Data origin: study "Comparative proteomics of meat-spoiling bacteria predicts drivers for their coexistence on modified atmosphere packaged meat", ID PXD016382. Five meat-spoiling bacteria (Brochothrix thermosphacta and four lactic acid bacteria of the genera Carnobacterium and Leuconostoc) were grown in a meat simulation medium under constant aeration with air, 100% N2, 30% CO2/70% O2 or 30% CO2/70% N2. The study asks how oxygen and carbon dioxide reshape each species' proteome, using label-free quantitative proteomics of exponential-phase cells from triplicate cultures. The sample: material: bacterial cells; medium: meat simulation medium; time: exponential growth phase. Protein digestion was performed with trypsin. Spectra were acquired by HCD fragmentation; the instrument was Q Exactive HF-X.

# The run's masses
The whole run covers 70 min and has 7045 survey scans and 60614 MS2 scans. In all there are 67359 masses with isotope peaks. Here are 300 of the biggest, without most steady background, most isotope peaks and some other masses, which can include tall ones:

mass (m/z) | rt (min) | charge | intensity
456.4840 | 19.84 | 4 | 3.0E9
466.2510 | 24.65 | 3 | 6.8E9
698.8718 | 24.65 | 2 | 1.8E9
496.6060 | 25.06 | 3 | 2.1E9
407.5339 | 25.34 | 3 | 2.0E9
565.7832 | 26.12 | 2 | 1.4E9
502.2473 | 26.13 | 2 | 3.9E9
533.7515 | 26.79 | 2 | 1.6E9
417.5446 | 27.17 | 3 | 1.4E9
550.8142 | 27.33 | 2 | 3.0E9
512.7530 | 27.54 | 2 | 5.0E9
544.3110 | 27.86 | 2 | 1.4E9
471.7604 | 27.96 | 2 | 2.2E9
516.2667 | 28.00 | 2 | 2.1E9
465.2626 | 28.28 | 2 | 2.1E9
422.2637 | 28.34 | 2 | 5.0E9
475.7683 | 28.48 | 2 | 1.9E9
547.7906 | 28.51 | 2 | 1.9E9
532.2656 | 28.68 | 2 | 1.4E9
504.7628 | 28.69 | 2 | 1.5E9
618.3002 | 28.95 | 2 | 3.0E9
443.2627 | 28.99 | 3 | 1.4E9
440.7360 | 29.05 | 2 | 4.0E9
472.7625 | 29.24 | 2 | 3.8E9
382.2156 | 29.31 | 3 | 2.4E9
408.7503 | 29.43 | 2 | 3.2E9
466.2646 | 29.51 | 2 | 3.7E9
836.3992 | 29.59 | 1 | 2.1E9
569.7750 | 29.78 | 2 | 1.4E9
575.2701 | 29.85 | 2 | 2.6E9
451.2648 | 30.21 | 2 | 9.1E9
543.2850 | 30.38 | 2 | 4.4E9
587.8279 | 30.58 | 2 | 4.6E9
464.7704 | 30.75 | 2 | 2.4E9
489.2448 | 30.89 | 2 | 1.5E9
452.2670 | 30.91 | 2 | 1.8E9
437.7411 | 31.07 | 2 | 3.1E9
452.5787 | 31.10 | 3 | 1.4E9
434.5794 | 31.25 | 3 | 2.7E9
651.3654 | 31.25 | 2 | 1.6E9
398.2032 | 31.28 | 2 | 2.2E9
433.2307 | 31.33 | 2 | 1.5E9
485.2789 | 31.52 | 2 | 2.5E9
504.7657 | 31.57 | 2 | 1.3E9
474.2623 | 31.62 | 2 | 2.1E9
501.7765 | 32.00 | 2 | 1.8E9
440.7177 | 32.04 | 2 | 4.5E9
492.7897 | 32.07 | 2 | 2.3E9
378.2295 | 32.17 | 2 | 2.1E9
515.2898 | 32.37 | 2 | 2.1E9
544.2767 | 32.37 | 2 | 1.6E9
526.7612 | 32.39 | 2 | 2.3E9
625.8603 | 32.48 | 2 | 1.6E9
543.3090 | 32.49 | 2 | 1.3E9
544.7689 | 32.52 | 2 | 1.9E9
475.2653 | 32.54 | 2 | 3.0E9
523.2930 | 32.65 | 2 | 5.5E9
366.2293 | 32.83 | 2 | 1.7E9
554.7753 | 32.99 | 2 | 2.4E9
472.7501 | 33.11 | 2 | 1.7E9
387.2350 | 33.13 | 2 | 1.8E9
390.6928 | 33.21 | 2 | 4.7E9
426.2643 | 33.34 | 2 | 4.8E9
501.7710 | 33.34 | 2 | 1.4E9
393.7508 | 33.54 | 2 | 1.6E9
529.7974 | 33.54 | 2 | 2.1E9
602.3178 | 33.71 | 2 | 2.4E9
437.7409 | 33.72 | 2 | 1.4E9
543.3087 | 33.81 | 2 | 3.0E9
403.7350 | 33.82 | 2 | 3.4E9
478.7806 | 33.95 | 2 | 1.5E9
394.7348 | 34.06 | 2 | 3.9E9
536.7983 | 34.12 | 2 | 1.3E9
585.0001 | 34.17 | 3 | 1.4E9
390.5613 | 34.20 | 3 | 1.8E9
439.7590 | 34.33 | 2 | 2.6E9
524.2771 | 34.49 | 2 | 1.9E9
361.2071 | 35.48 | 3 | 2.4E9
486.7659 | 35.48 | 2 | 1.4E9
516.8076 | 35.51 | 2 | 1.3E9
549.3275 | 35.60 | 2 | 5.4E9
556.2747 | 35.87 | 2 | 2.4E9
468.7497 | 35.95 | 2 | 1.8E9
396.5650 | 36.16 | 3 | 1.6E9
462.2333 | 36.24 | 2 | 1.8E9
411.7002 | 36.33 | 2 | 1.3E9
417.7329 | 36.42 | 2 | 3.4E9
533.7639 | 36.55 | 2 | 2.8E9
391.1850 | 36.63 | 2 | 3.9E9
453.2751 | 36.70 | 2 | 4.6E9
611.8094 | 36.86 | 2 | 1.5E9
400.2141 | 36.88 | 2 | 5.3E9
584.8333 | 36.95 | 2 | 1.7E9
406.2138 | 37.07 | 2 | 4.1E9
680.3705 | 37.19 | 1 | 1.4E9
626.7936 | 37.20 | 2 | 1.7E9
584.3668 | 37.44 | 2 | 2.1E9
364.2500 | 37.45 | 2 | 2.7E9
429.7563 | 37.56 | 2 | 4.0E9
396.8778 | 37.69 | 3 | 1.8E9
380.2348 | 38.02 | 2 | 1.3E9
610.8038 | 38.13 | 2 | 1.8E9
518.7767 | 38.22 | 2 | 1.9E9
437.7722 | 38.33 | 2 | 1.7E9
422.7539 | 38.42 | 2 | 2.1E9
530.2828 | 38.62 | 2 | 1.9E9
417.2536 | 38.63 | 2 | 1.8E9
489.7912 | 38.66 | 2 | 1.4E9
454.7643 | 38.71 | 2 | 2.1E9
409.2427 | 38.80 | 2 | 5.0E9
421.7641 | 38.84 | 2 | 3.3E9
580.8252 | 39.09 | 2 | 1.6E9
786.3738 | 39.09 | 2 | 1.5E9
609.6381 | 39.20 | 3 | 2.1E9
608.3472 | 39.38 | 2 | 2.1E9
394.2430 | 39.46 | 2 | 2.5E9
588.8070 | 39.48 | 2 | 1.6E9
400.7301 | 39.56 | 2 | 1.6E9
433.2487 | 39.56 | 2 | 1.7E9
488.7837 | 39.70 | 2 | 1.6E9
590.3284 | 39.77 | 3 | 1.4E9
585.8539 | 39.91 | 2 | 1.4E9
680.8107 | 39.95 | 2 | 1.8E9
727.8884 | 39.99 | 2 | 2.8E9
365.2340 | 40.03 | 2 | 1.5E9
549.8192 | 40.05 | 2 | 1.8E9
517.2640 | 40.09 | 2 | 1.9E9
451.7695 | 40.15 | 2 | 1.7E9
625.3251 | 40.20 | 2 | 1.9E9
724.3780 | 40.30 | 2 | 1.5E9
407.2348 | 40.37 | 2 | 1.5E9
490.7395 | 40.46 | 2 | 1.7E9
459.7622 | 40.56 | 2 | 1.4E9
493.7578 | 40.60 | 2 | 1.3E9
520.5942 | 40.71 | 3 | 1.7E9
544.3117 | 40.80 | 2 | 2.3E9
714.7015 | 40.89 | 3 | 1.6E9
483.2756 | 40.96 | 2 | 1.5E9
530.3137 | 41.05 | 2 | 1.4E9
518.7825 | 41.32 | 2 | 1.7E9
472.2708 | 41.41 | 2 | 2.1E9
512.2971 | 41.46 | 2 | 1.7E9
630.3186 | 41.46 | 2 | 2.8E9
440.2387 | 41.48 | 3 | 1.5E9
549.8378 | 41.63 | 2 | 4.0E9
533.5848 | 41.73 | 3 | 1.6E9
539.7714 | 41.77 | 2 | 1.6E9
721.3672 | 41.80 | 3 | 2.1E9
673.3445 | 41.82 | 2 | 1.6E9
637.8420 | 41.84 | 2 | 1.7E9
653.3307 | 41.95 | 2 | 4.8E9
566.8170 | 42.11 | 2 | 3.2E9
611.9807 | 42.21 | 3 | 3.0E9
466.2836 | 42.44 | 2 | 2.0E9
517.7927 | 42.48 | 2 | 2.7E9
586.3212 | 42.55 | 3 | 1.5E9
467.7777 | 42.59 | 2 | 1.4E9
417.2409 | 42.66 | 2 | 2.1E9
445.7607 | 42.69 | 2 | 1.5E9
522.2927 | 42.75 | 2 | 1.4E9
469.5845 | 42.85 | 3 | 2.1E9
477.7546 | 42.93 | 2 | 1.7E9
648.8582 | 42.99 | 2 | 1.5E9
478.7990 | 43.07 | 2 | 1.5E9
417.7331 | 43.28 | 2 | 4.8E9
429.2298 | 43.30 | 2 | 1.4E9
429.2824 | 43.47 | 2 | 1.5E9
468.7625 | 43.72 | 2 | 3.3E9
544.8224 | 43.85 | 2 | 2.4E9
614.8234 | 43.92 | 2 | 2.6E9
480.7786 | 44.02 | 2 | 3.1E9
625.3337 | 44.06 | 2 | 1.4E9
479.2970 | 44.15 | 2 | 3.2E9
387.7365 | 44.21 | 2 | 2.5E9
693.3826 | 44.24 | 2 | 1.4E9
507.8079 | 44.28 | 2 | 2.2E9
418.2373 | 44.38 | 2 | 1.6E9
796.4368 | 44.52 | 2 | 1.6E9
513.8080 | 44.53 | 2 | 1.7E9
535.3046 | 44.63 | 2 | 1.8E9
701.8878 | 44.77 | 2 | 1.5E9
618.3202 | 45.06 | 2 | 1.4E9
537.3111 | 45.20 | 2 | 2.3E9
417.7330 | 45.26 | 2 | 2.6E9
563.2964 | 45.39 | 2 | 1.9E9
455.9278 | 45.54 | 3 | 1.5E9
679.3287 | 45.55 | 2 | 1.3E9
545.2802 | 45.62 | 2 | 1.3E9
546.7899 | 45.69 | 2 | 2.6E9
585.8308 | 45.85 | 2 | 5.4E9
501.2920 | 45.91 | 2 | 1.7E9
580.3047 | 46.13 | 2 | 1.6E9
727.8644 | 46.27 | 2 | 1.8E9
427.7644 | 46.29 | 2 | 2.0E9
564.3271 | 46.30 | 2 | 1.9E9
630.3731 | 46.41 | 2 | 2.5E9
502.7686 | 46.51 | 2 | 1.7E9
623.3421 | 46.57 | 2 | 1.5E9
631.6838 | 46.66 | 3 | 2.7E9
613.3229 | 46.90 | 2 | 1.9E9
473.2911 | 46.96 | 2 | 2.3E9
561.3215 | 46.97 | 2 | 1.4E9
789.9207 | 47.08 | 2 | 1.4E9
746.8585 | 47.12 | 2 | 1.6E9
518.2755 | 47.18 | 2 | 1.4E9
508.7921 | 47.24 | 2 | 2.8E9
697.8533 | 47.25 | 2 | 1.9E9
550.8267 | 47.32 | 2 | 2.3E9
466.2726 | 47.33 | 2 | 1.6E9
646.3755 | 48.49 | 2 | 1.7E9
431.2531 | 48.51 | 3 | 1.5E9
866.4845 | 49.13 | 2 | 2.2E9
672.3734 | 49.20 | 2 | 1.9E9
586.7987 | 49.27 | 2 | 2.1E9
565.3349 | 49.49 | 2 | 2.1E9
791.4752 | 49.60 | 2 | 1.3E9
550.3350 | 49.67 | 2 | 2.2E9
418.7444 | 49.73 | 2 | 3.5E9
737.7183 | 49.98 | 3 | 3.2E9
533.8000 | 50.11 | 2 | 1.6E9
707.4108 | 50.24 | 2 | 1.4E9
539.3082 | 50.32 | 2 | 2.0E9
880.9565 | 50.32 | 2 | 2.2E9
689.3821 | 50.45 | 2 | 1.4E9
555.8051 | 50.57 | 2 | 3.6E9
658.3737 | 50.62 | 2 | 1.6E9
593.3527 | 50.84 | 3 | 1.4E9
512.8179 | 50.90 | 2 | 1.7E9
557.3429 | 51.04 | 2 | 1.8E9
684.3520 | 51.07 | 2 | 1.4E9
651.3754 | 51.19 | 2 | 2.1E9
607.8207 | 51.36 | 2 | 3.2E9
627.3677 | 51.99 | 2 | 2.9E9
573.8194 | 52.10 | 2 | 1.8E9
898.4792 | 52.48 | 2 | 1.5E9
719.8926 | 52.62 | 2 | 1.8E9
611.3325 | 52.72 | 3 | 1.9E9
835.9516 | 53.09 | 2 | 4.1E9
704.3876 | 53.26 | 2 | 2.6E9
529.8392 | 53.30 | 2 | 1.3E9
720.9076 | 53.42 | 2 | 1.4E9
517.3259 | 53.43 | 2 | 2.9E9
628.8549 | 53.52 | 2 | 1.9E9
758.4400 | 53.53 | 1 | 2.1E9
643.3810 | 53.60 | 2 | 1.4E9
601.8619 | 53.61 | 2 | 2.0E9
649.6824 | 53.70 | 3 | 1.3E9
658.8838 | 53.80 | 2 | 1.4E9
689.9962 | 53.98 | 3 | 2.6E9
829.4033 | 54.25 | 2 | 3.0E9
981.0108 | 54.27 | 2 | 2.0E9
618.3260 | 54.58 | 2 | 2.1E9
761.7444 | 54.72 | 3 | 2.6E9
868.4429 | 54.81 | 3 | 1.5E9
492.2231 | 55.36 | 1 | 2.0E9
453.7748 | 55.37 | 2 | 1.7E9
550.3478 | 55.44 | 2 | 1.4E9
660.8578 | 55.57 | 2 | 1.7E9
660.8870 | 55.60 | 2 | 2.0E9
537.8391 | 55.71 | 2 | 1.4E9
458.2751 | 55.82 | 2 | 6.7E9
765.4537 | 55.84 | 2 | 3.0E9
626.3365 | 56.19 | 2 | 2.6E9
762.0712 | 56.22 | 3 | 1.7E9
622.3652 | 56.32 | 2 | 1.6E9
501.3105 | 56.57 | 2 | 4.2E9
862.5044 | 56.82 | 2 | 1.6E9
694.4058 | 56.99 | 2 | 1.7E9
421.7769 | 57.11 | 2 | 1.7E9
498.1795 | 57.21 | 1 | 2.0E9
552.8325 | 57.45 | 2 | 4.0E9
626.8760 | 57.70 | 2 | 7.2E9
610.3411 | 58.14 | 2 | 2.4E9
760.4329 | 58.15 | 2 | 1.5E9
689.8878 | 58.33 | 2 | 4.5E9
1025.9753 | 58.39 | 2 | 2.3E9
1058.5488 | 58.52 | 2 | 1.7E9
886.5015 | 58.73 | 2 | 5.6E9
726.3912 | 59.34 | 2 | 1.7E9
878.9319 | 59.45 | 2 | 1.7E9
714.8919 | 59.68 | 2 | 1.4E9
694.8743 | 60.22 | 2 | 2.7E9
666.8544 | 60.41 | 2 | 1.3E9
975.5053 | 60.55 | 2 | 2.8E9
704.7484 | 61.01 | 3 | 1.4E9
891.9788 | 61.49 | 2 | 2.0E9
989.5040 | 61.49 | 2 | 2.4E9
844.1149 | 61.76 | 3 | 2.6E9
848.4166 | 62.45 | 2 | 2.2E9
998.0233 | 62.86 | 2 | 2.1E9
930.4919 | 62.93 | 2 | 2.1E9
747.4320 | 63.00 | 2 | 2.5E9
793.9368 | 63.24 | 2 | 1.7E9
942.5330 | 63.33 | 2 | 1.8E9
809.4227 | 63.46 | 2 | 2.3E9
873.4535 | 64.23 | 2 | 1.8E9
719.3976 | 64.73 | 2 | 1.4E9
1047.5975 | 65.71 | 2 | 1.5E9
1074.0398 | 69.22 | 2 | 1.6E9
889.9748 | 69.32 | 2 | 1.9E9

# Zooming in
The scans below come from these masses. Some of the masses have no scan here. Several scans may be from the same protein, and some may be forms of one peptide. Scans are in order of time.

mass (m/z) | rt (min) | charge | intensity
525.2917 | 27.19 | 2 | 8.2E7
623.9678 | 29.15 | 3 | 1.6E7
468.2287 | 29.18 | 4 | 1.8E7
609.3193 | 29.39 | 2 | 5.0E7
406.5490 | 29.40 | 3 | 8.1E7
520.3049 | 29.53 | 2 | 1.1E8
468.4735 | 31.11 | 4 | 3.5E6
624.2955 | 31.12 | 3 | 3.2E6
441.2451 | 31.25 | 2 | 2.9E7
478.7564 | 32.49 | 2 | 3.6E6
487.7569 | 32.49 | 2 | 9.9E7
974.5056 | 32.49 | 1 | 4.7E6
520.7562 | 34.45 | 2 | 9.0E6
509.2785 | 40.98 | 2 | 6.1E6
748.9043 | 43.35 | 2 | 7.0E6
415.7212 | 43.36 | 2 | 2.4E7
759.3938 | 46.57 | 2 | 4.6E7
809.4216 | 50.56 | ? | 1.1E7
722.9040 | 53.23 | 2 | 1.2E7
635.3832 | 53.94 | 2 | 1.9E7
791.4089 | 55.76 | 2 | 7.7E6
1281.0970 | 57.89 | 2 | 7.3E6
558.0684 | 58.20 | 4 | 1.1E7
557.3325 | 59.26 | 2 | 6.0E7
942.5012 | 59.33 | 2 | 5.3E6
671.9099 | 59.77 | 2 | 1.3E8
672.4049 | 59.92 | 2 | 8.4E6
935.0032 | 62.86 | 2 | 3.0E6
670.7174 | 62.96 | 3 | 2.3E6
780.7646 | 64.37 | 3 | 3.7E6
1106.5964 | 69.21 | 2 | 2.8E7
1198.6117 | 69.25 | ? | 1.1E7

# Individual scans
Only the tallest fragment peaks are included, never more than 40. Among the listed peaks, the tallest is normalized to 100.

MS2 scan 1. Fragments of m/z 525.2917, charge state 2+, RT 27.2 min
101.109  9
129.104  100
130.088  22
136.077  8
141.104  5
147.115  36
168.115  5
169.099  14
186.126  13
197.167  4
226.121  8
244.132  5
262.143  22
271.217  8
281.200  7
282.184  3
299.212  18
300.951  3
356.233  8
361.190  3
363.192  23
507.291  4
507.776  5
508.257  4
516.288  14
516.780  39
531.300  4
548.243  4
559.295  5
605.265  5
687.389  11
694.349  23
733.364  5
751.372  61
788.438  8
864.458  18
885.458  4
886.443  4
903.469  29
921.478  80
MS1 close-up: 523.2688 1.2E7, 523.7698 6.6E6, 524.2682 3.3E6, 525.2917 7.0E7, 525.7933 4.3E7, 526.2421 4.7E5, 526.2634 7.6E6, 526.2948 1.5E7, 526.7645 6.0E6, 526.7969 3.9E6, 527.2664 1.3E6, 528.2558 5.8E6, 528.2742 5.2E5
Peak assignments: 147.115: y1 +K | 262.143: y2 +D | 363.192: y3 +T | 694.349: y6 +PAY | 751.372: y7 +G | 864.458: y8 +I | 921.478: y9 +G | 186.126: b2 +KG | 299.212: b3 +I | 356.233: b4 +G | 687.389: b7 +PAY | 788.438: b8 +T | 903.469: b9 +D | 129.104: y1-H2O | 130.088: y1-NH3 | 244.132: y2-H2O | 733.364: y7-H2O | 168.115: b2-H2O | 169.099: b2-NH3 | 281.200: b3-H2O | 282.184: b3-NH3 | 885.458: b9-H2O | 886.443: b9-NH3 | 101.109: a1 | 271.217: a3 | 516.288: parent-H2O^2 | 516.780: parent-NH3^2 | 226.121: int(GPA) | 548.243: int(PAYTD) | 136.077: imm. Y
Shortlist:
- KGIGPAYTDK (almost certain)
From: Adenylosuccinate synthetase (purA, A0A9Q3XTU7)

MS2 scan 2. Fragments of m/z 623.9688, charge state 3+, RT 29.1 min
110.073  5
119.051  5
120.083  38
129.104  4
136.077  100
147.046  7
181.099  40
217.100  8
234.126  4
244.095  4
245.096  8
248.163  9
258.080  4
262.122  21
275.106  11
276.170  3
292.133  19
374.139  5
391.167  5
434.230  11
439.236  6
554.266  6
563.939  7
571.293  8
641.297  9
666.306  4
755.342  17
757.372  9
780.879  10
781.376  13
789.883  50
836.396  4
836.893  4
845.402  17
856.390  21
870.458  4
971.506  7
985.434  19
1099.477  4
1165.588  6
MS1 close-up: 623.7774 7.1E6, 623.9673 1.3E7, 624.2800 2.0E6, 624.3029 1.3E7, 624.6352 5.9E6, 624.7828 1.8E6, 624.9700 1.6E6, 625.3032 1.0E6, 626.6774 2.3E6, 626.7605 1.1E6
Peak assignments: 248.163: y2 +TK | 434.230: y4 +GE | 571.293: y5 +H | 757.372: y6 +W | 870.458: y7 +I | 971.506: y8 +T | 1165.588: y10 +GH | 789.883: y15^2 | 292.133: b2 +YQ | 129.104: y1-H2O | 554.266: y5-NH3 | 780.879: y15-H2O^2 | 781.376: y15-NH3^2 | 845.402: y16-NH3^2 | 275.106: b2-NH3 | 641.297: b12-H2O^2 | 110.073: imm. H | 136.077: imm. Y
Shortlist:
- YQGGNNAGHTIWHGETK (almost certain)
From: Adenylosuccinate synthetase (purA, A0A9Q3XTU7)
Another precursor seems to contribute: FNETNSDYTR, charge 2, m/z 623.78; its peaks: 262.122: b2 | 276.170: y2 | 391.167: b3 | 439.236: y3 | 755.342: y6 | 856.390: y7 | 985.434: y8 | 1099.477: y9

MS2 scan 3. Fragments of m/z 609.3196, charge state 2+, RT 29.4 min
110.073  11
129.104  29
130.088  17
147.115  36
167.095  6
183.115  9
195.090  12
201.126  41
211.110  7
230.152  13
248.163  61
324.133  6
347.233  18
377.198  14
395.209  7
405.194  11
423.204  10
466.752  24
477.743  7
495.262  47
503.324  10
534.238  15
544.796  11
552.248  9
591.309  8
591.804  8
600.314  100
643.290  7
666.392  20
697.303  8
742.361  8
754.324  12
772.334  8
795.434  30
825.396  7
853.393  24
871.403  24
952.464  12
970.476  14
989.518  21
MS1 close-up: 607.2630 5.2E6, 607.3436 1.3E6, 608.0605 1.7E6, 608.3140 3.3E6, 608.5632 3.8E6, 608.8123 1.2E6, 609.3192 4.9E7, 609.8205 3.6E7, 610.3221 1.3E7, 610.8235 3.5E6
Peak assignments: 147.115: y1 +K | 248.163: y2 +T | 347.233: y3 +V | 503.324: y5 +GV | 666.392: y6 +Y | 795.434: y7 +E | 466.752: y8^2 +H | 989.518: y9 +G | 495.262: y9^2 | 544.796: y10^2 +V | 423.204: b4 | 552.248: b5 +E | 772.334: b7 +YG | 871.403: b8 +V | 970.476: b9 +V | 129.104: y1-H2O | 130.088: y1-NH3 | 230.152: y2-H2O | 211.110: b2-H2O | 405.194: b4-H2O | 534.238: b5-H2O | 697.303: b6-H2O | 754.324: b7-H2O | 853.393: b8-H2O | 952.464: b9-H2O | 201.126: a2 | 395.209: a4 | 600.314: parent-H2O^2 | 167.095: int(GH-CO) | 195.090: int(GH) | 324.133: int(GHE) | 110.073: imm. H
Shortlist:
- EVGHEYGVVTK (almost certain)
From: Adenylosuccinate synthetase (purA, A0A9Q3XTU7)

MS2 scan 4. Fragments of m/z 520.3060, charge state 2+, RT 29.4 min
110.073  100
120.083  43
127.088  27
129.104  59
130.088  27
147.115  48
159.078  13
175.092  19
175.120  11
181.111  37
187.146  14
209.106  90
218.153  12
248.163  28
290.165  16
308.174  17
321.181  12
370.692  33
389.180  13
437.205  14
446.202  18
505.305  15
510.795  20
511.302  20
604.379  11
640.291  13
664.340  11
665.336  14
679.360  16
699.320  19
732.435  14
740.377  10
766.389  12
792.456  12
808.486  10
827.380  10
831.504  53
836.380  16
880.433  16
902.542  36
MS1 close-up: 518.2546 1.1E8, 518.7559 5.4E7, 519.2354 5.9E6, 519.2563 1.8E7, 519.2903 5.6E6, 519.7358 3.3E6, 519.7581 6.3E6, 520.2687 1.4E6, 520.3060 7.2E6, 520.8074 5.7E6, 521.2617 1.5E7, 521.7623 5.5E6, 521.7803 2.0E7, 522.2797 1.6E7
Peak assignments: 147.115: y1 +K | 248.163: y2 +T | 505.305: y5 +SGL | 604.379: y6 +V | 732.435: y7 +Q | 831.504: y8 +V | 902.542: y9 +A | 209.106: b2 +HA | 308.174: b3 +V | 679.360: b7 | 129.104: y1-H2O | 130.088: y1-NH3 | 290.165: b3-H2O | 181.111: a2 | 511.302: parent-H2O^2 | 110.073: imm. H
Shortlist:
- HAVQVSGLTK (almost certain)
From: Adenylosuccinate synthetase (purA, A0A9Q3XTU7)

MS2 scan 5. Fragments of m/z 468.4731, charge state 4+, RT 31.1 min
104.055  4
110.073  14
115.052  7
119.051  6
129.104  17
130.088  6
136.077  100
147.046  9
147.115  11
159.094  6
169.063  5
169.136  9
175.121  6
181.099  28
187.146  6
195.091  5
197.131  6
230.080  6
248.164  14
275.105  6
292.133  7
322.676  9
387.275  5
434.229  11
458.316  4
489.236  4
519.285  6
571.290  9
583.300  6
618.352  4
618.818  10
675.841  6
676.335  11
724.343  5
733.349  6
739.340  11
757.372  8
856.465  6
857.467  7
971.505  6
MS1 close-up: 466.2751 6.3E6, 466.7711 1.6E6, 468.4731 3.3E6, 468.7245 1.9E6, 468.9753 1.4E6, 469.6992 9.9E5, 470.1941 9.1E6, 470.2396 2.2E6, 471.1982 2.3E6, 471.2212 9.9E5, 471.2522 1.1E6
Against scan 2, this peptide measures about 0.98 Da heavier. Recurring here: that scan's b2, y2, y4, y5, y6 and y8.
Peak assignments: 147.115: y1 +K | 248.164: y2 +T | 434.229: y4 +GE | 571.290: y5 +H | 757.372: y6 +W | 971.505: y8 +TI | 583.300: y10^2 +GH | 618.818: y11^2 +A | 675.841: y12^2 +N | 733.349: y13^2 +N(+0.98) | 489.236: y13^3 | 292.133: b2 +YQ | 129.104: y1-H2O | 130.088: y1-NH3 | 724.343: y13-H2O^2 | 275.105: b2-NH3 | 115.052: int(GG) | 195.091: int(GH) | 230.080: int(N(+0.98)N) | 110.073: imm. H | 136.077: imm. Y | 159.094: imm. W
Shortlist:
- YQGGN(+0.98)NAGHTIWHGETK (about even)
- YQGGNN(+0.98)AGHTIWHGETK (about even)
Same sequence; the site is what is uncertain.
From: Adenylosuccinate synthetase (purA, A0A9Q3XTU7)

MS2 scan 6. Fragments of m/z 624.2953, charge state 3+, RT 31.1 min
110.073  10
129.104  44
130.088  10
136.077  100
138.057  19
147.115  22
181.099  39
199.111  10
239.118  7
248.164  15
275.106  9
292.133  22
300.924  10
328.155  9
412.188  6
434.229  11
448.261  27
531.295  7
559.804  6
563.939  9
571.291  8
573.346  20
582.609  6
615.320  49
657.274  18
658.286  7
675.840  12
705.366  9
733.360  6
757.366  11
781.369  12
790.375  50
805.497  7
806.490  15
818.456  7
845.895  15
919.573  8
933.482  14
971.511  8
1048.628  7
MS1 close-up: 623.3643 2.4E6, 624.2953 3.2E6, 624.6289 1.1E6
Compared with scan 2, the neutral mass is about 0.98 Da heavier. Shared peaks include that scan's b2, y2, y4, y5, y6 and y8. Moved by the same mass, divided by the ion's charge: scan 2's y15^2 to 790.375.
Peak assignments: 147.115: y1 +K | 248.164: y2 +T | 434.229: y4 +GE | 571.291: y5 +H | 757.366: y6 +W | 971.511: y8 +TI | 675.840: y12^2 | 733.360: y13^2 +N(+0.98) | 790.375: y15^2 +GG | 292.133: b2 +YQ | 129.104: y1-H2O | 130.088: y1-NH3 | 781.369: y15-H2O^2 | 845.895: y16-NH3^2 | 275.106: b2-NH3 | 239.118: int(HT) | 110.073: imm. H | 136.077: imm. Y
Shortlist:
- YQGGN(+0.98)NAGHTIWHGETK (highly likely)
- YQGGNN(+0.98)AGHTIWHGETK (less likely)
Same sequence; the site is what is uncertain.
From: Adenylosuccinate synthetase (purA, A0A9Q3XTU7)

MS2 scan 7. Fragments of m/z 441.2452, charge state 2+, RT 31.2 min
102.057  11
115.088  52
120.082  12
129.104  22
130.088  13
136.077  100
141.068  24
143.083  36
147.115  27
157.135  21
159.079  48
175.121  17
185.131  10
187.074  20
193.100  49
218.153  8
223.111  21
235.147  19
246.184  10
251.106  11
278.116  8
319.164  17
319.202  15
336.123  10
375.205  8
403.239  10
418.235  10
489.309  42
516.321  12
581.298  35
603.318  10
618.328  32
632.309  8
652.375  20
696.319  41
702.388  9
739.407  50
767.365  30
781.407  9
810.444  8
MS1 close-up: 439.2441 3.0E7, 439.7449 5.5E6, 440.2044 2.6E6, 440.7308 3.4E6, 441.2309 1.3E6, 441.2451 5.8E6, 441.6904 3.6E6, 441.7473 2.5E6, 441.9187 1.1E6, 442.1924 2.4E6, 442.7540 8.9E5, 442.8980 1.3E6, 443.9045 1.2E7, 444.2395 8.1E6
Peak assignments: 147.115: y1 +K | 218.153: y2 +A | 319.202: y3 +T | 489.309: y5 +GL | 652.375: y6 +Y | 739.407: y7 +S | 810.444: y8 +A | 143.083: b2 +AA | 129.104: y1-H2O | 130.088: y1-NH3 | 115.088: a2 | 141.068: int(AS-H2O) | 159.079: int(AS) | 223.111: int(SY-CO) | 251.106: int(SY) | 136.077: imm. Y
Shortlist:
- AASYGLTAK (almost certain)
From: ABC transporter, permease protein (C122C_1094, A0ABM9V8W9)

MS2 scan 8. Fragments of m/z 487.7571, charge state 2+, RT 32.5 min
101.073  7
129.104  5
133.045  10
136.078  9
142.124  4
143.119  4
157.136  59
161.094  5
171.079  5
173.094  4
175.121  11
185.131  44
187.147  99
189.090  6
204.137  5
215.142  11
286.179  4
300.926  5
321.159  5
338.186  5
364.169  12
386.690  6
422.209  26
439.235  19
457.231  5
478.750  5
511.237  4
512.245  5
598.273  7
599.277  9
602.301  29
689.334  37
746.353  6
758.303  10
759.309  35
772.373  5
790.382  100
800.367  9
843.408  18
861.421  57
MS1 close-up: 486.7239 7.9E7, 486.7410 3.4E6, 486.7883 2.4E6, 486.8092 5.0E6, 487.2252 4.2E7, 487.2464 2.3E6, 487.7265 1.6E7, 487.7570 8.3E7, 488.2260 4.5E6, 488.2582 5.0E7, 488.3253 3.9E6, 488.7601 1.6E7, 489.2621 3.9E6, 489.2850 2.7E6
Peak assignments: 175.121: y1 +R | 338.186: y2 +Y | 439.235: y3 +T | 602.301: y4 +Y | 689.334: y5 +S | 790.382: y6 +T | 861.421: y7 +A | 185.131: b2 +IA | 286.179: b3 +T | 321.159: y2-NH3 | 422.209: y3-NH3 | 772.373: y6-H2O | 386.690: y6-H2O^2 | 843.408: y7-H2O | 157.136: a2 | 478.750: parent-H2O^2 | 161.094: int(TS-CO) | 171.079: int(TS-H2O) | 173.094: int(AT) | 189.090: int(TS) | 136.078: imm. Y
Shortlist:
- IATSYTYR (almost certain)
From: Adenylosuccinate synthetase (purA, A0A9Q3XTU7)

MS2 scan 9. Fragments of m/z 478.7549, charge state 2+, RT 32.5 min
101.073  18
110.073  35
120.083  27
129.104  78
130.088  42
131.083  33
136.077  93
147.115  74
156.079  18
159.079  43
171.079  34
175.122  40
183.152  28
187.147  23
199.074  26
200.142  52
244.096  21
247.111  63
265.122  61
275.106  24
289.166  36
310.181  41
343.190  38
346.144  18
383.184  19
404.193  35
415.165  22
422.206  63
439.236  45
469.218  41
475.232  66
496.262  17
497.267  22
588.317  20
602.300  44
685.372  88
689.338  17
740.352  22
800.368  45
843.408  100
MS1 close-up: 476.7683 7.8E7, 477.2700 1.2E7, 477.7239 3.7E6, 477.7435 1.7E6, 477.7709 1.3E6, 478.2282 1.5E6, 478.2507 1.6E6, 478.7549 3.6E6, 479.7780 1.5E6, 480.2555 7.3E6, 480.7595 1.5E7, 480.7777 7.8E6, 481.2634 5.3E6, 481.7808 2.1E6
Relative to scan 8, this peptide measures about 18.00 Da lighter. Shared peaks include scan 8's y1, y3, y4 and y5. Moved by the same mass: scan 8's y7 to 843.408.
Peak assignments: 175.122: y1 +R | 439.236: y3 +TY | 602.300: y4 +Y | 689.338: y5 +S | 843.408: y7 +AT(-18.01) | 422.206: y7^2 | 136.077: imm. Y
Shortlist:
- IAT(-18.01)SYTYR (highly likely)
From: Adenylosuccinate synthetase (purA, A0A9Q3XTU7)

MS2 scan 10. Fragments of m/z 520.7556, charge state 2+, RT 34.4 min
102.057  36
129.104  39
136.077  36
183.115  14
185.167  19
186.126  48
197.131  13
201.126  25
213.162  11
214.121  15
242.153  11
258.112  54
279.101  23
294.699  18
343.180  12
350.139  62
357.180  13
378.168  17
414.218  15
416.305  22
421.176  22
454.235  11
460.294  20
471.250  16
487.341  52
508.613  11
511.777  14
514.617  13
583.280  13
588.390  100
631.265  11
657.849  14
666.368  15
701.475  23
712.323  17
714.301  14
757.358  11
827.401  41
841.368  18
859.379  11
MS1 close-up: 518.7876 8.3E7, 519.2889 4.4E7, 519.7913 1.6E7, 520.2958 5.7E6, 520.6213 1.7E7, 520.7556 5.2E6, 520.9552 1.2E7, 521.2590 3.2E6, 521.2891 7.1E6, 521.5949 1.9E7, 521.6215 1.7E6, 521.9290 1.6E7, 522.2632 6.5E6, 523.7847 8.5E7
Peak assignments: 714.301: y6 | 214.121: b2 +NV | 129.104: y1-H2O | 186.126: a2 | 136.077: imm. Y
Shortlist:
- NVLSYSDDK (highly likely)
From: ABC transporter, permease protein (C122C_1094, A0ABM9V8W9)

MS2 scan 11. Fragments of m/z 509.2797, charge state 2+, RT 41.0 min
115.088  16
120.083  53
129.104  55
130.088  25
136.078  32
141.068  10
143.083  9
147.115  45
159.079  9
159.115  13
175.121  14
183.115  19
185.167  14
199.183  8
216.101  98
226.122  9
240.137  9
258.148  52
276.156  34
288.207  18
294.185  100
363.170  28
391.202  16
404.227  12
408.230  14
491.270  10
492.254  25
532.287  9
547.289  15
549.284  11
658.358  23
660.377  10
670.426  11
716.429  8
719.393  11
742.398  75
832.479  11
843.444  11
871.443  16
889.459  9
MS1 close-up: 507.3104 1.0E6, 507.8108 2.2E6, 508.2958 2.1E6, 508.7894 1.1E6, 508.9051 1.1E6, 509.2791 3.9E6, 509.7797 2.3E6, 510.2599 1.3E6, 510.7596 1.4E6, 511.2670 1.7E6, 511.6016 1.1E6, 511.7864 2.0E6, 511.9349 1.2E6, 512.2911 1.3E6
Peak assignments: 147.115: y1 +K | 276.156: y2 +E | 547.289: y4 +RD | 660.377: y5 +I | 404.227: y6^2 +F | 742.398: b6 | 871.443: b7 +E | 129.104: y1-H2O | 130.088: y1-NH3 | 258.148: y2-H2O | 183.115: a2 | 843.444: a7 | 120.083: imm. F
Shortlist:
- (-17.03)-QVFIRDEK (almost certain)
From: ABC transporter, permease protein (C122C_1094, A0ABM9V8W9)

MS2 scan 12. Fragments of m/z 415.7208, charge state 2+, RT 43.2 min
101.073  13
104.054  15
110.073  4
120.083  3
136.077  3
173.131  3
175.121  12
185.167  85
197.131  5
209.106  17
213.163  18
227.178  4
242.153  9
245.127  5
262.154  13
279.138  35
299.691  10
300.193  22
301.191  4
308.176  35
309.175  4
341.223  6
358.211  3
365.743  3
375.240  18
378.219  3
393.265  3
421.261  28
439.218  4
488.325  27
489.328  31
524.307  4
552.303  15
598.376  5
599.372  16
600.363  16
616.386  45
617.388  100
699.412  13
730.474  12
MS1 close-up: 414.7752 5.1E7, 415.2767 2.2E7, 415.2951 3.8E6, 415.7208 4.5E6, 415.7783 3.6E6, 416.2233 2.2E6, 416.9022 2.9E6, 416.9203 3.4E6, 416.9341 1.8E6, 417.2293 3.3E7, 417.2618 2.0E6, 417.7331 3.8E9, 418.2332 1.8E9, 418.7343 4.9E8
Peak assignments: 279.138: y2 +PY | 209.106: b2 +AH | 308.176: b3 +V | 421.261: b4 +I | 552.303: b5 +M | 393.265: a4 | 524.307: a5 | 104.054: imm. M | 110.073: imm. H | 136.077: imm. Y
Shortlist:
- AHVIMPY (highly likely)
From: Adenylosuccinate synthetase (purA, A0A9Q3XTU7)

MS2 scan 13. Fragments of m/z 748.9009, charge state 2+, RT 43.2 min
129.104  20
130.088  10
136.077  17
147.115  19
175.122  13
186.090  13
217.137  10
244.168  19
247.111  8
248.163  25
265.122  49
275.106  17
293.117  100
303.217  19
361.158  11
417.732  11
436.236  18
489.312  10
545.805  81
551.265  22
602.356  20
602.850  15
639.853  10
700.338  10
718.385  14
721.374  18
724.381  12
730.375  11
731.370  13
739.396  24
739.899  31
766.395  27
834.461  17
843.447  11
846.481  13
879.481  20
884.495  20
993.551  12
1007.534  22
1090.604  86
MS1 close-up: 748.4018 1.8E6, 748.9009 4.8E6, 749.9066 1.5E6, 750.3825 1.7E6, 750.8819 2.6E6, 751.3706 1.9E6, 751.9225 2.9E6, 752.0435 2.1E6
Peak assignments: 147.115: y1 +K | 248.163: y2 +T | 489.312: y4 +QL | 718.385: y6 +ND | 846.481: y7 +K | 993.551: y8 +F | 1090.604: y9 +P | 545.805: y9^2 | 293.117: b2 +EY | 129.104: y1-H2O | 130.088: y1-NH3 | 275.106: b2-H2O | 265.122: a2 | 739.396: parent-H2O^2 | 136.077: imm. Y | 739.899: parent-H2O^2 13C
Shortlist:
- EYLPFKNDQLTK selected as M+1 (almost certain)
From: Adenylosuccinate synthetase (purA, A0A9Q3XTU7)

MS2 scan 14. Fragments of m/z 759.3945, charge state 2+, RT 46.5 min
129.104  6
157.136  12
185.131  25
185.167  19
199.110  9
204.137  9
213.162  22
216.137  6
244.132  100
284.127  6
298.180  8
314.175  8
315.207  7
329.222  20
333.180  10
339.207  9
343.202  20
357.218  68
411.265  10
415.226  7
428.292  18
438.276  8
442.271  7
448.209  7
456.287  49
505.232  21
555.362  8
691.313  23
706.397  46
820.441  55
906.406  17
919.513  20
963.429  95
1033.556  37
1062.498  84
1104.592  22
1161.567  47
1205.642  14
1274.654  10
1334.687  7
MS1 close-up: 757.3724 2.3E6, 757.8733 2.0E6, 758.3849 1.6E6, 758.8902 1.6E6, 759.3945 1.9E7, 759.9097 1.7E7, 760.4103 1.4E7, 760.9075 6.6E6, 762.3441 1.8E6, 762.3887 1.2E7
Peak assignments: 204.137: y2 +GK | 333.180: y3 +E | 448.209: y4 +D | 505.232: y5 +G | 691.313: y6 +W | 906.406: y8 +SQ | 963.429: y9 +G | 1062.498: y10 +V | 1161.567: y11 +V | 1274.654: y12 +I | 244.132: b3 +SGV | 357.218: b4 +I | 456.287: b5 +V | 555.362: b6 +V | 129.104: y1-H2O | 339.207: b4-H2O | 438.276: b5-H2O | 216.137: a3 | 329.222: a4 | 428.292: a5 | 185.167: int(VI-CO) | 213.162: int(VI) | 343.202: int(VVGS)
Shortlist:
- SGVIVVGSQWGDEGK (almost certain)
From: Adenylosuccinate synthetase (purA, A0A9Q3XTU7)
Another precursor seems to contribute: IAETANVNPSTVFR, charge 2, m/z 759.91; its peaks: 185.131: b2 | 314.175: b3 | 415.226: b4 | 706.397: y6 | 820.441: y7 | 919.513: y8 | 1033.556: y9 | 1104.592: y10 | 1205.642: y11 | 1334.687: y12

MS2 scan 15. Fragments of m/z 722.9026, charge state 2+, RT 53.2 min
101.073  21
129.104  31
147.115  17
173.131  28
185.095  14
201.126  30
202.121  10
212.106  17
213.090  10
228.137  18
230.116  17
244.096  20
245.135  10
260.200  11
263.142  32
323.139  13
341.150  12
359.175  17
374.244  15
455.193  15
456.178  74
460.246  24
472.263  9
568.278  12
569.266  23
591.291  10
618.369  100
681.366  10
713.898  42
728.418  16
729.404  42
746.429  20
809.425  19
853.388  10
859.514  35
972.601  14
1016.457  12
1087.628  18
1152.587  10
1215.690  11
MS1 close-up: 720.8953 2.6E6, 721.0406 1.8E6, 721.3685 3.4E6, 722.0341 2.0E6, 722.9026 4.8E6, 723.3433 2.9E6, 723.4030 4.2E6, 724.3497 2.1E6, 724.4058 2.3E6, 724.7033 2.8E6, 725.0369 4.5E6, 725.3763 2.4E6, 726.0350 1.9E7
Peak assignments: 147.115: y1 +K | 260.200: y2 +L | 374.244: y3 +N | 618.369: y5 +PF | 746.429: y6 +Q | 859.514: y7 +I | 972.601: y8 +L | 1087.628: y9 +D | 1215.690: y10 +Q | 230.116: b2 +QT | 129.104: y1-H2O | 729.404: y6-NH3 | 212.106: b2-H2O | 213.090: b2-NH3 | 341.150: b3-NH3 | 455.193: b4-H2O | 456.178: b4-NH3 | 568.278: b5-H2O | 569.266: b5-NH3 | 681.366: b6-H2O | 809.425: b7-H2O | 101.073: a1 | 202.121: a2 | 713.898: parent-H2O^2 | 228.137: int(NL) | 244.096: int(QD) | 359.175: int(PFN) | 472.263: int(PFNL)
Shortlist:
- QTQDLIQPFNLK (almost certain)
From: ABC transporter, permease protein (C122C_1094, A0ABM9V8W9)
Another precursor seems to contribute: SIVQYFDMPESK, charge 2, m/z 722.35; its peaks: 201.126: b2 | 460.246: y4 | 591.291: y5 | 853.388: y7 | 1016.457: y8

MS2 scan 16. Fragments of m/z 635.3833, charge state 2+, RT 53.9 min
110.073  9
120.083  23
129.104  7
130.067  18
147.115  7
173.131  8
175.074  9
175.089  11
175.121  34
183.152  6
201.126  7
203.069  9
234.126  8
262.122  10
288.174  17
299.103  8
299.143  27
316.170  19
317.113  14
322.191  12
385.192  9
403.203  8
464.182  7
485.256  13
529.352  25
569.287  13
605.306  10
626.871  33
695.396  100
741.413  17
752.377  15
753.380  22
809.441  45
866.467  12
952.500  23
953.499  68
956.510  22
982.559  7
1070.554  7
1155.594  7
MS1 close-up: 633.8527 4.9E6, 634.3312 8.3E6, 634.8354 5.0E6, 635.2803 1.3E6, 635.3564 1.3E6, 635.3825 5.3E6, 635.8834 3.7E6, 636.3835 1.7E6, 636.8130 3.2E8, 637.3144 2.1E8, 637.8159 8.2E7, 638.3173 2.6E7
Peak assignments: 175.121: y1 +R | 529.352: y5 | 741.413: b6 | 982.559: b9 +AVA | 626.871: parent-NH3^2
Shortlist:
- RIGWLDAVALR (highly likely)
From: Adenylosuccinate synthetase (purA, A0A9Q3XTU7)

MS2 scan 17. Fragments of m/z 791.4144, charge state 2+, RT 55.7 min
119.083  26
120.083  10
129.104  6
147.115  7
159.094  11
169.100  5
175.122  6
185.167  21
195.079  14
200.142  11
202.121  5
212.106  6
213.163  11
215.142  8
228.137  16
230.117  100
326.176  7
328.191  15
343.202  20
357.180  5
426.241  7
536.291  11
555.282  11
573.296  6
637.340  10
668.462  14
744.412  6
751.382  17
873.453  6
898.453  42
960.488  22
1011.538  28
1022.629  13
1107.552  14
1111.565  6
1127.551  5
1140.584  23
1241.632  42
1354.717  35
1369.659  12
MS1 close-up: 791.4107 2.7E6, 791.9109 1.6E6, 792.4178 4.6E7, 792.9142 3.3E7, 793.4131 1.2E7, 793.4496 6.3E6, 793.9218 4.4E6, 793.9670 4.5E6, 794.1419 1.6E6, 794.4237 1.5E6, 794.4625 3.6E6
Peak assignments: 175.122: y1 +R | 744.412: y7 | 873.453: y8 +E | 960.488: y9 +S | 1107.552: y10 +F | 1369.659: y12 +DF | 213.163: b2 +IV | 328.191: b3 +D | 185.167: a2 | 120.083: imm. F
Shortlist:
- IVDFFSENADAVVR (highly likely)
From: Adenylosuccinate synthetase (purA, A0A9Q3XTU7)

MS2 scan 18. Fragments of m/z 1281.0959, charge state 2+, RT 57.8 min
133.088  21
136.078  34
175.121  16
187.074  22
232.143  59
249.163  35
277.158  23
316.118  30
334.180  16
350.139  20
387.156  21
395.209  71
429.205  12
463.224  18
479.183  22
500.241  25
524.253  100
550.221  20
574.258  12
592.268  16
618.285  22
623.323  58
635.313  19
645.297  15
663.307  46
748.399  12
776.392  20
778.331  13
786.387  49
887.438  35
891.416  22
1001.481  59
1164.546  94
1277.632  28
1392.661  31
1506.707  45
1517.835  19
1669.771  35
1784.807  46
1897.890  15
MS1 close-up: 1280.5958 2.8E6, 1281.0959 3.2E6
Peak assignments: 175.121: y1 +R | 232.143: y2 +G | 395.209: y3 +Y | 524.253: y4 +E | 623.323: y5 +V | 786.387: y6 +Y | 887.438: y7 +T | 1001.481: y8 +N | 1164.546: y9 +Y | 1277.632: y10 +I | 1392.661: y11 +D | 1506.707: y12 +N | 1669.771: y13 +Y | 1784.807: y14 +D | 1897.890: y15 +L | 277.158: b2 +LY | 334.180: b3 +G | 463.224: b4 +E | 592.268: b5 +E | 663.307: b6 +A | 776.392: b7 +L | 891.416: b8 +D | 574.258: b5-H2O | 645.297: b6-H2O | 249.163: a2 | 635.313: a6 | 748.399: a7 | 187.074: int(GE) | 316.118: int(GEE) | 350.139: int(YGE) | 387.156: int(GEEA) | 429.205: int(EALD) | 479.183: int(YGEE) | 136.078: imm. Y
Shortlist:
- LYGEEALDYNDIYNTYVEYGR selected as M+1 (almost certain)
From: Adenylosuccinate synthetase (purA, A0A9Q3XTU7)

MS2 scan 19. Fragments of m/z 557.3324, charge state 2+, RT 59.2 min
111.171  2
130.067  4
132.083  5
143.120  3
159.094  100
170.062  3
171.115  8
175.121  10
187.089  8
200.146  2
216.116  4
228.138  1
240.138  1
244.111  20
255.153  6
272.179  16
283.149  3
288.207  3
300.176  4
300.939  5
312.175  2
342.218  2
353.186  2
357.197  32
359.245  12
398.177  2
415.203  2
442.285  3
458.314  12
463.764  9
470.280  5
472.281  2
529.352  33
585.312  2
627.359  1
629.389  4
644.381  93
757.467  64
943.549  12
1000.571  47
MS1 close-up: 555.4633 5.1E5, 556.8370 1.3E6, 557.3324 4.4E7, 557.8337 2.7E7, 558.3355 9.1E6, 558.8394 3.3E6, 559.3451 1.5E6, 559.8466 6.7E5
Relative to scan 16, the neutral mass is about 156.10 Da lighter. Shared peaks include that scan's y1 and y5. Shifted by that mass: scan 16's b6 to 585.312 (b5 here).
Peak assignments: 175.121: y1 +R | 288.207: y2 +L | 359.245: y3 +A | 458.314: y4 +V | 529.352: y5 +A | 644.381: y6 +D | 757.467: y7 +L | 943.549: y8 +W | 472.281: y8^2 | 1000.571: y9 +G | 171.115: b2 +IG | 357.197: b3 +W | 470.280: b4 +L | 585.312: b5 +D | 342.218: y3-NH3 | 627.359: y6-NH3 | 463.764: y8-NH3^2 | 143.120: a2 | 442.285: a4 | 216.116: int(GW-CO) | 244.111: int(GW) | 272.179: int(WL-CO) | 300.176: int(WL) | 415.203: int(WLD) | 159.094: imm. W
Shortlist:
- IGWLDAVALR (almost certain)
From: Adenylosuccinate synthetase (purA, A0A9Q3XTU7)

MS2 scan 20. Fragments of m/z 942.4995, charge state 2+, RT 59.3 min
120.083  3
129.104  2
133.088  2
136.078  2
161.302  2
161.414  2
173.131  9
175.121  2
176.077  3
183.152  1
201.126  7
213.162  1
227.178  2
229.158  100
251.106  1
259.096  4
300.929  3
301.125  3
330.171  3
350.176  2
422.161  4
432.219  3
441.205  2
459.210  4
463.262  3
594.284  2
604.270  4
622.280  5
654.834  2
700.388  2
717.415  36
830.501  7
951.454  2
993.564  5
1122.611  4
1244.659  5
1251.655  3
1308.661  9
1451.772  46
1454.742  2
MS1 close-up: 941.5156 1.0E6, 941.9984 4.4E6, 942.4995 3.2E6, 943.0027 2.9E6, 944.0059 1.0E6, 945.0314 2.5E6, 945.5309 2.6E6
Peak assignments: 175.121: y1 +R | 951.454: y8 | 1308.661: y11 +PFI | 654.834: y11^2 | 227.178: b2 +IL | 1244.659: y11-CH4SO | 120.083: imm. F | 136.078: imm. Y
Shortlist:
- ILSYVPFISQSM(+15.99)MPVR (about even)
- ILSYVPFISQSMM(+15.99)PVR (about even)
Same sequence; the site is what is uncertain.
From: ABC transporter, permease protein (C122C_1094, A0ABM9V8W9)

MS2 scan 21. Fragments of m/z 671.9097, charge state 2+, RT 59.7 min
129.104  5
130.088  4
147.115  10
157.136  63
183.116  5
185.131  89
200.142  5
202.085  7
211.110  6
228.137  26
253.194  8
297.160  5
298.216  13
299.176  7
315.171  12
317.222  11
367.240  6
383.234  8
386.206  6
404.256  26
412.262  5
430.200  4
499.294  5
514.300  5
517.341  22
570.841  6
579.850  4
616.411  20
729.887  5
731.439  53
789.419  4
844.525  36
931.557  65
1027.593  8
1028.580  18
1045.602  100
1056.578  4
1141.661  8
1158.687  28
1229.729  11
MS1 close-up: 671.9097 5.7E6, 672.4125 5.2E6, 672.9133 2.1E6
Peak assignments: 147.115: y1 +K | 317.222: y3 +GL | 404.256: y4 +S | 517.341: y5 +L | 616.411: y6 +V | 731.439: y7 +D | 844.525: y8 +L | 931.557: y9 +S | 1045.602: y10 +N | 1158.687: y11 +I | 579.850: y11^2 | 1229.729: y12 +A | 185.131: b2 +LA | 298.216: b3 +I | 412.262: b4 +N | 499.294: b5 +S | 129.104: y1-H2O | 130.088: y1-NH3 | 1027.593: y10-H2O | 1028.580: y10-NH3 | 514.300: y10-H2O^2 | 1141.661: y11-NH3 | 570.841: y11-H2O^2 | 157.136: a2 | 200.142: int(IN-CO) | 202.085: int(NS) | 228.137: int(IN) | 297.160: int(INS-H2O) | 299.176: int(AIN) | 315.171: int(INS) | 386.206: int(AINS) | 430.200: int(NSLD)
Shortlist:
- LAINSLDVLSGLK (almost certain)
From: Adenylosuccinate synthetase (purA, A0A9Q3XTU7)

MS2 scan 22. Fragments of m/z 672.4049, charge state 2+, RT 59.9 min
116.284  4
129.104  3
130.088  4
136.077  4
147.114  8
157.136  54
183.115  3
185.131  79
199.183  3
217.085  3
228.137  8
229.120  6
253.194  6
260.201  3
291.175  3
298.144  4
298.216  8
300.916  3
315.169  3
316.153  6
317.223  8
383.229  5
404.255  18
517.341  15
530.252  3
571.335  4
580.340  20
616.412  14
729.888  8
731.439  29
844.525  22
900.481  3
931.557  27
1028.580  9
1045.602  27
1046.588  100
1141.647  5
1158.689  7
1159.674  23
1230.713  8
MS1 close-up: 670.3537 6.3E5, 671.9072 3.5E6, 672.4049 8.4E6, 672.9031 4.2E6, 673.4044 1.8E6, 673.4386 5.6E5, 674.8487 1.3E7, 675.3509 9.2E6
Relative to scan 21, the neutral mass is about 0.99 Da heavier. Recurring here: that scan's y1, y3, y4, y5, y6, y7, y8 and y9. Moved by the same mass, divided by the ion's charge: scan 21's y10 to 1046.588, y11 to 1159.674, y11^2 to 580.340, y12 to 1230.713.
Peak assignments: 147.114: y1 +K | 260.201: y2 +L | 317.223: y3 +G | 404.255: y4 +S | 517.341: y5 +L | 616.412: y6 +V | 731.439: y7 +D | 844.525: y8 +L | 931.557: y9 +S | 1046.588: y10 +N(+0.98) | 1159.674: y11 +I | 580.340: y11^2 | 1230.713: y12 +A | 185.131: b2 +LA | 298.216: b3 +I | 129.104: y1-H2O | 130.088: y1-NH3 | 1028.580: y10-H2O | 571.335: y11-H2O^2 | 157.136: a2 | 229.120: int(IN(+0.98)) | 298.144: int(IN(+0.98)S-H2O) | 316.153: int(IN(+0.98)S)
Shortlist:
- LAIN(+0.98)SLDVLSGLK (almost certain)
From: Adenylosuccinate synthetase (purA, A0A9Q3XTU7)

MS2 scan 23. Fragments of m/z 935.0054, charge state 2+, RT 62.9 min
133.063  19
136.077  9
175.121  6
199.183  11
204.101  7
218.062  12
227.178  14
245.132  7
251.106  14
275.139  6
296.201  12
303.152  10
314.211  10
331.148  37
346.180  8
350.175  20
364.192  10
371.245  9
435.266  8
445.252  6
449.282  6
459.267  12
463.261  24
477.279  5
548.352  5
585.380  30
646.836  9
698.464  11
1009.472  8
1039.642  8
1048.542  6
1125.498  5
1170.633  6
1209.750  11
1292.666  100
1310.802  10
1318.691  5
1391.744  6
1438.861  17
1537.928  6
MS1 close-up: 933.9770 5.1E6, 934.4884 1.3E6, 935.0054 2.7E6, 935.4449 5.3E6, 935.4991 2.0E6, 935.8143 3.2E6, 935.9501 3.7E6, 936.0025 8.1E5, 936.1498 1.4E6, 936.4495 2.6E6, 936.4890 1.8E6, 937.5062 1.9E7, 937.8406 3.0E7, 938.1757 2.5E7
Peak assignments: 175.121: y1 +R | 371.245: y3 +PV | 1048.542: y9 | 1292.666: y11 +PF | 646.836: y11^2 | 1391.744: y12 +V | 227.178: b2 +IL | 314.211: b3 +S | 477.279: b4 +Y | 296.201: b3-H2O | 459.267: b4-H2O | 199.183: a2 | 449.282: a4 | 346.180: int(LSY-H2O) | 350.175: int(SYV) | 364.192: int(LSY) | 445.252: int(PFIS) | 463.261: int(LSYV) | 136.077: imm. Y
Shortlist:
- ILSYVPFISQSMMPVR selected as M+1 (highly likely)
From: ABC transporter, permease protein (C122C_1094, A0ABM9V8W9)

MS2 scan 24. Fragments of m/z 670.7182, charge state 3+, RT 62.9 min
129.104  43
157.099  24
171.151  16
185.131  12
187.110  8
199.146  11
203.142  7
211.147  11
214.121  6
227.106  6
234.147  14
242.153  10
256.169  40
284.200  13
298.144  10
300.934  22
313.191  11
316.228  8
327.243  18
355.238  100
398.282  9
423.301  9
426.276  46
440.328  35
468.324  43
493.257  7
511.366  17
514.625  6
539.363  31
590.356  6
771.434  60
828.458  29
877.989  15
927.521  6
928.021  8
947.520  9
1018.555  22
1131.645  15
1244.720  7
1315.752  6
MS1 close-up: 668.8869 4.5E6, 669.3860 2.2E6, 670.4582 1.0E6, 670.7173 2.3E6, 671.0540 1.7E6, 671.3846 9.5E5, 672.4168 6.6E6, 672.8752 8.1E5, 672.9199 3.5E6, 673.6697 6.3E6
Peak assignments: 234.147: y2 +SK | 590.356: y5 +KVE | 947.520: y8 +EID | 1018.555: y9 +A | 1131.645: y10 +L | 1244.720: y11 +L | 1315.752: y12 +A | 771.434: y14^2 +PE | 828.458: y15^2 +N | 877.989: y16^2 +V | 927.521: y17^2 +V | 157.099: b2 +GV | 256.169: b3 +V | 355.238: b4 +V | 129.104: a2 | 327.243: a4 | 171.151: int(VV-CO) | 185.131: int(AL) | 199.146: int(VV) | 214.121: int(VN) | 227.106: int(PE) | 298.144: int(PEA) | 313.191: int(VVN) | 928.021: y17^2 13C
Shortlist:
- GVVVNPEALLAEIDKVESK (almost certain)
From: Adenylosuccinate synthetase (purA, A0A9Q3XTU7)

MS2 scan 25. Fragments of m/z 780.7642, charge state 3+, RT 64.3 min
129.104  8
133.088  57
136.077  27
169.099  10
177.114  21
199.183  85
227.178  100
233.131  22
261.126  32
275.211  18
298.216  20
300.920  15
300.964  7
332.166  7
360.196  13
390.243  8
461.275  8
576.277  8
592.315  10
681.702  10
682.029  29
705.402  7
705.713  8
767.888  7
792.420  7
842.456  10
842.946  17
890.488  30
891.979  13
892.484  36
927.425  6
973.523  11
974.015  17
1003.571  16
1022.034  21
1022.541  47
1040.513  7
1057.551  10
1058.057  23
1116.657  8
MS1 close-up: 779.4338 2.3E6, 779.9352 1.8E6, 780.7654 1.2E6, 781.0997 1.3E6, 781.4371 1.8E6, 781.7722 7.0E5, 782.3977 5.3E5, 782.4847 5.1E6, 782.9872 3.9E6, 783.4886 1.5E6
Peak assignments: 275.211: y2 +KK | 390.243: y3 +D | 461.275: y4 +A | 592.315: y5 +M | 705.402: y6 +L | 890.488: y8 +GQ | 1003.571: y9 +L | 1116.657: y10 +L | 842.456: y15^2 | 891.979: y16^2 +V | 973.523: y17^2 +Y | 1022.034: y18^2 +P | 1057.551: y19^2 +A | 227.178: b2 +LL | 298.216: b3 +A | 129.104: y1-H2O | 199.183: a2 | 169.099: int(AP) | 233.131: int(PY-CO) | 261.126: int(PY) | 332.166: int(APY) | 360.196: int(PYV) | 136.077: imm. Y | 1022.541: y18^2 13C | 1058.057: y19^2 13C
Shortlist:
- LLAPYVTDTSYLLGQLMADKK (almost certain)
From: Adenylosuccinate synthetase (purA, A0A9Q3XTU7)

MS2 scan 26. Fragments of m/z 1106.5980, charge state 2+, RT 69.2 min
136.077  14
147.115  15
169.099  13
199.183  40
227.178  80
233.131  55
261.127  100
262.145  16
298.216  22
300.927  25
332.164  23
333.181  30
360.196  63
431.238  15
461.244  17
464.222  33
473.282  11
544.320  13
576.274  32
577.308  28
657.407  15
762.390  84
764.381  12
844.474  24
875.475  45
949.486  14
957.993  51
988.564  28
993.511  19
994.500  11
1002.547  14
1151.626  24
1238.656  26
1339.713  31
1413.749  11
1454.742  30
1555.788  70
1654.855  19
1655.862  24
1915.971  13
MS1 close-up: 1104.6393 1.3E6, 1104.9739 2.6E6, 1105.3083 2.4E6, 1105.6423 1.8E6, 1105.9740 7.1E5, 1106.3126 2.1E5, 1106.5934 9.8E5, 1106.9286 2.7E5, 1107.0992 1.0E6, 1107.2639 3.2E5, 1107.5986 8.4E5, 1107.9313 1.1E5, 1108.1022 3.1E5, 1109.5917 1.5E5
Relative to scan 25, the neutral mass is about 128.09 Da lighter. The peaks in common include scan 25's b2 and b3. Moved by the same mass: that scan's y4 to 333.181 (y3 here), y5 to 464.222 (y4 here), y6 to 577.308 (y5 here), y8 to 762.390 (y7 here), y9 to 875.475 (y8 here).
Peak assignments: 147.115: y1 +K | 262.145: y2 +D | 333.181: y3 +A | 464.222: y4 +M | 577.308: y5 +L | 762.390: y7 +GQ | 875.475: y8 +L | 988.564: y9 +L | 1151.626: y10 +Y | 1238.656: y11 +S | 1339.713: y12 +T | 1454.742: y13 +D | 1555.788: y14 +T | 1654.855: y15 +V | 957.993: y17^2 +PY | 993.511: y18^2 +A | 227.178: b2 +LL | 298.216: b3 +A | 657.407: b6 +PYV | 949.486: y17-NH3^2 | 199.183: a2 | 169.099: int(AP) | 233.131: int(PY-CO) | 261.127: int(PY) | 332.164: int(APY) | 360.196: int(PYV) | 461.244: int(PYVT) | 576.274: int(PYVTD) | 136.077: imm. Y | 1655.862: y15 13C
Shortlist:
- LLAPYVTDTSYLLGQLMADK (almost certain)
From: Adenylosuccinate synthetase (purA, A0A9Q3XTU7)

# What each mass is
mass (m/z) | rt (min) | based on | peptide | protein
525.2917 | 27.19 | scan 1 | KGIGPAYTDK | purA
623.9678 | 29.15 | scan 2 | YQGGNNAGHTIWHGETK | purA
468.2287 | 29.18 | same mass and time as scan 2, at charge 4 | YQGGNNAGHTIWHGETK | purA
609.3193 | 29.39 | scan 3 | EVGHEYGVVTK | purA
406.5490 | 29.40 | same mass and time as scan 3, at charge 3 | EVGHEYGVVTK | purA
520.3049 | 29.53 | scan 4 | HAVQVSGLTK | purA
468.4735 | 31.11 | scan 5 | YQGGN(+0.98)NAGHTIWHGETK (site uncertain) | purA
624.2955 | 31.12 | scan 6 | YQGGN(+0.98)NAGHTIWHGETK (site uncertain) | purA
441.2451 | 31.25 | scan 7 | AASYGLTAK | ABC transporter, permease protein (A0ABM9V8W9)
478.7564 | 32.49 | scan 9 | IAT(-18.01)SYTYR | purA
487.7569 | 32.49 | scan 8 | IATSYTYR | purA
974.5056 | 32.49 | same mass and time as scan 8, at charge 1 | IATSYTYR | purA
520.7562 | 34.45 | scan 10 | NVLSYSDDK | ABC transporter, permease protein (A0ABM9V8W9)
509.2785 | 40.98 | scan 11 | (-17.03)-QVFIRDEK | ABC transporter, permease protein (A0ABM9V8W9)
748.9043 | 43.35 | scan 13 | EYLPFKNDQLTK selected as M+1 | purA
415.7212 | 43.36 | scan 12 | AHVIMPY | purA
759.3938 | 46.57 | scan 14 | SGVIVVGSQWGDEGK | purA
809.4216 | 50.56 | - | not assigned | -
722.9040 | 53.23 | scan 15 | QTQDLIQPFNLK | ABC transporter, permease protein (A0ABM9V8W9)
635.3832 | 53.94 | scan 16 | RIGWLDAVALR | purA
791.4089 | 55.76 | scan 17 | IVDFFSENADAVVR | purA
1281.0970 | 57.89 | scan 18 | LYGEEALDYNDIYNTYVEYGR selected as M+1 | purA
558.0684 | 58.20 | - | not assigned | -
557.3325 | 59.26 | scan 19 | IGWLDAVALR | purA
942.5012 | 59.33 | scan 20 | ILSYVPFISQSM(+15.99)MPVR (site uncertain) | ABC transporter, permease protein (A0ABM9V8W9)
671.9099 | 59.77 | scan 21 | LAINSLDVLSGLK | purA
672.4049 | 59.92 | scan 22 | LAIN(+0.98)SLDVLSGLK | purA
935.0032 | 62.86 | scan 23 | ILSYVPFISQSMMPVR selected as M+1 | ABC transporter, permease protein (A0ABM9V8W9)
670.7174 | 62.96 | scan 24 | GVVVNPEALLAEIDKVESK | purA
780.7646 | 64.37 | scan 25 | LLAPYVTDTSYLLGQLMADKK | purA
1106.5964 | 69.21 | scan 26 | LLAPYVTDTSYLLGQLMADK | purA
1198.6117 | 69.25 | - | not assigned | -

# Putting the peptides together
- Scans 1, 2, 3, 4, 5, 6, 8, 9, 12, 13, 14, 16, 17, 18, 19, 21, 22, 24, 25 and 26: 16 peptides of Adenylosuccinate synthetase (purA, A0A9Q3XTU7). These scans cover residues 2-16, 19-49, 71-89, 102-108, 129-138, 161-214, 290-300, 304-337 and 341-348 of its 427 residues.
- Scans 7, 10, 11, 15, 20 and 23: 5 peptides of ABC transporter, permease protein (C122C_1094, A0ABM9V8W9). These scans cover residues 64-71, 135-155, 336-351 and 387-395 of its 409 residues.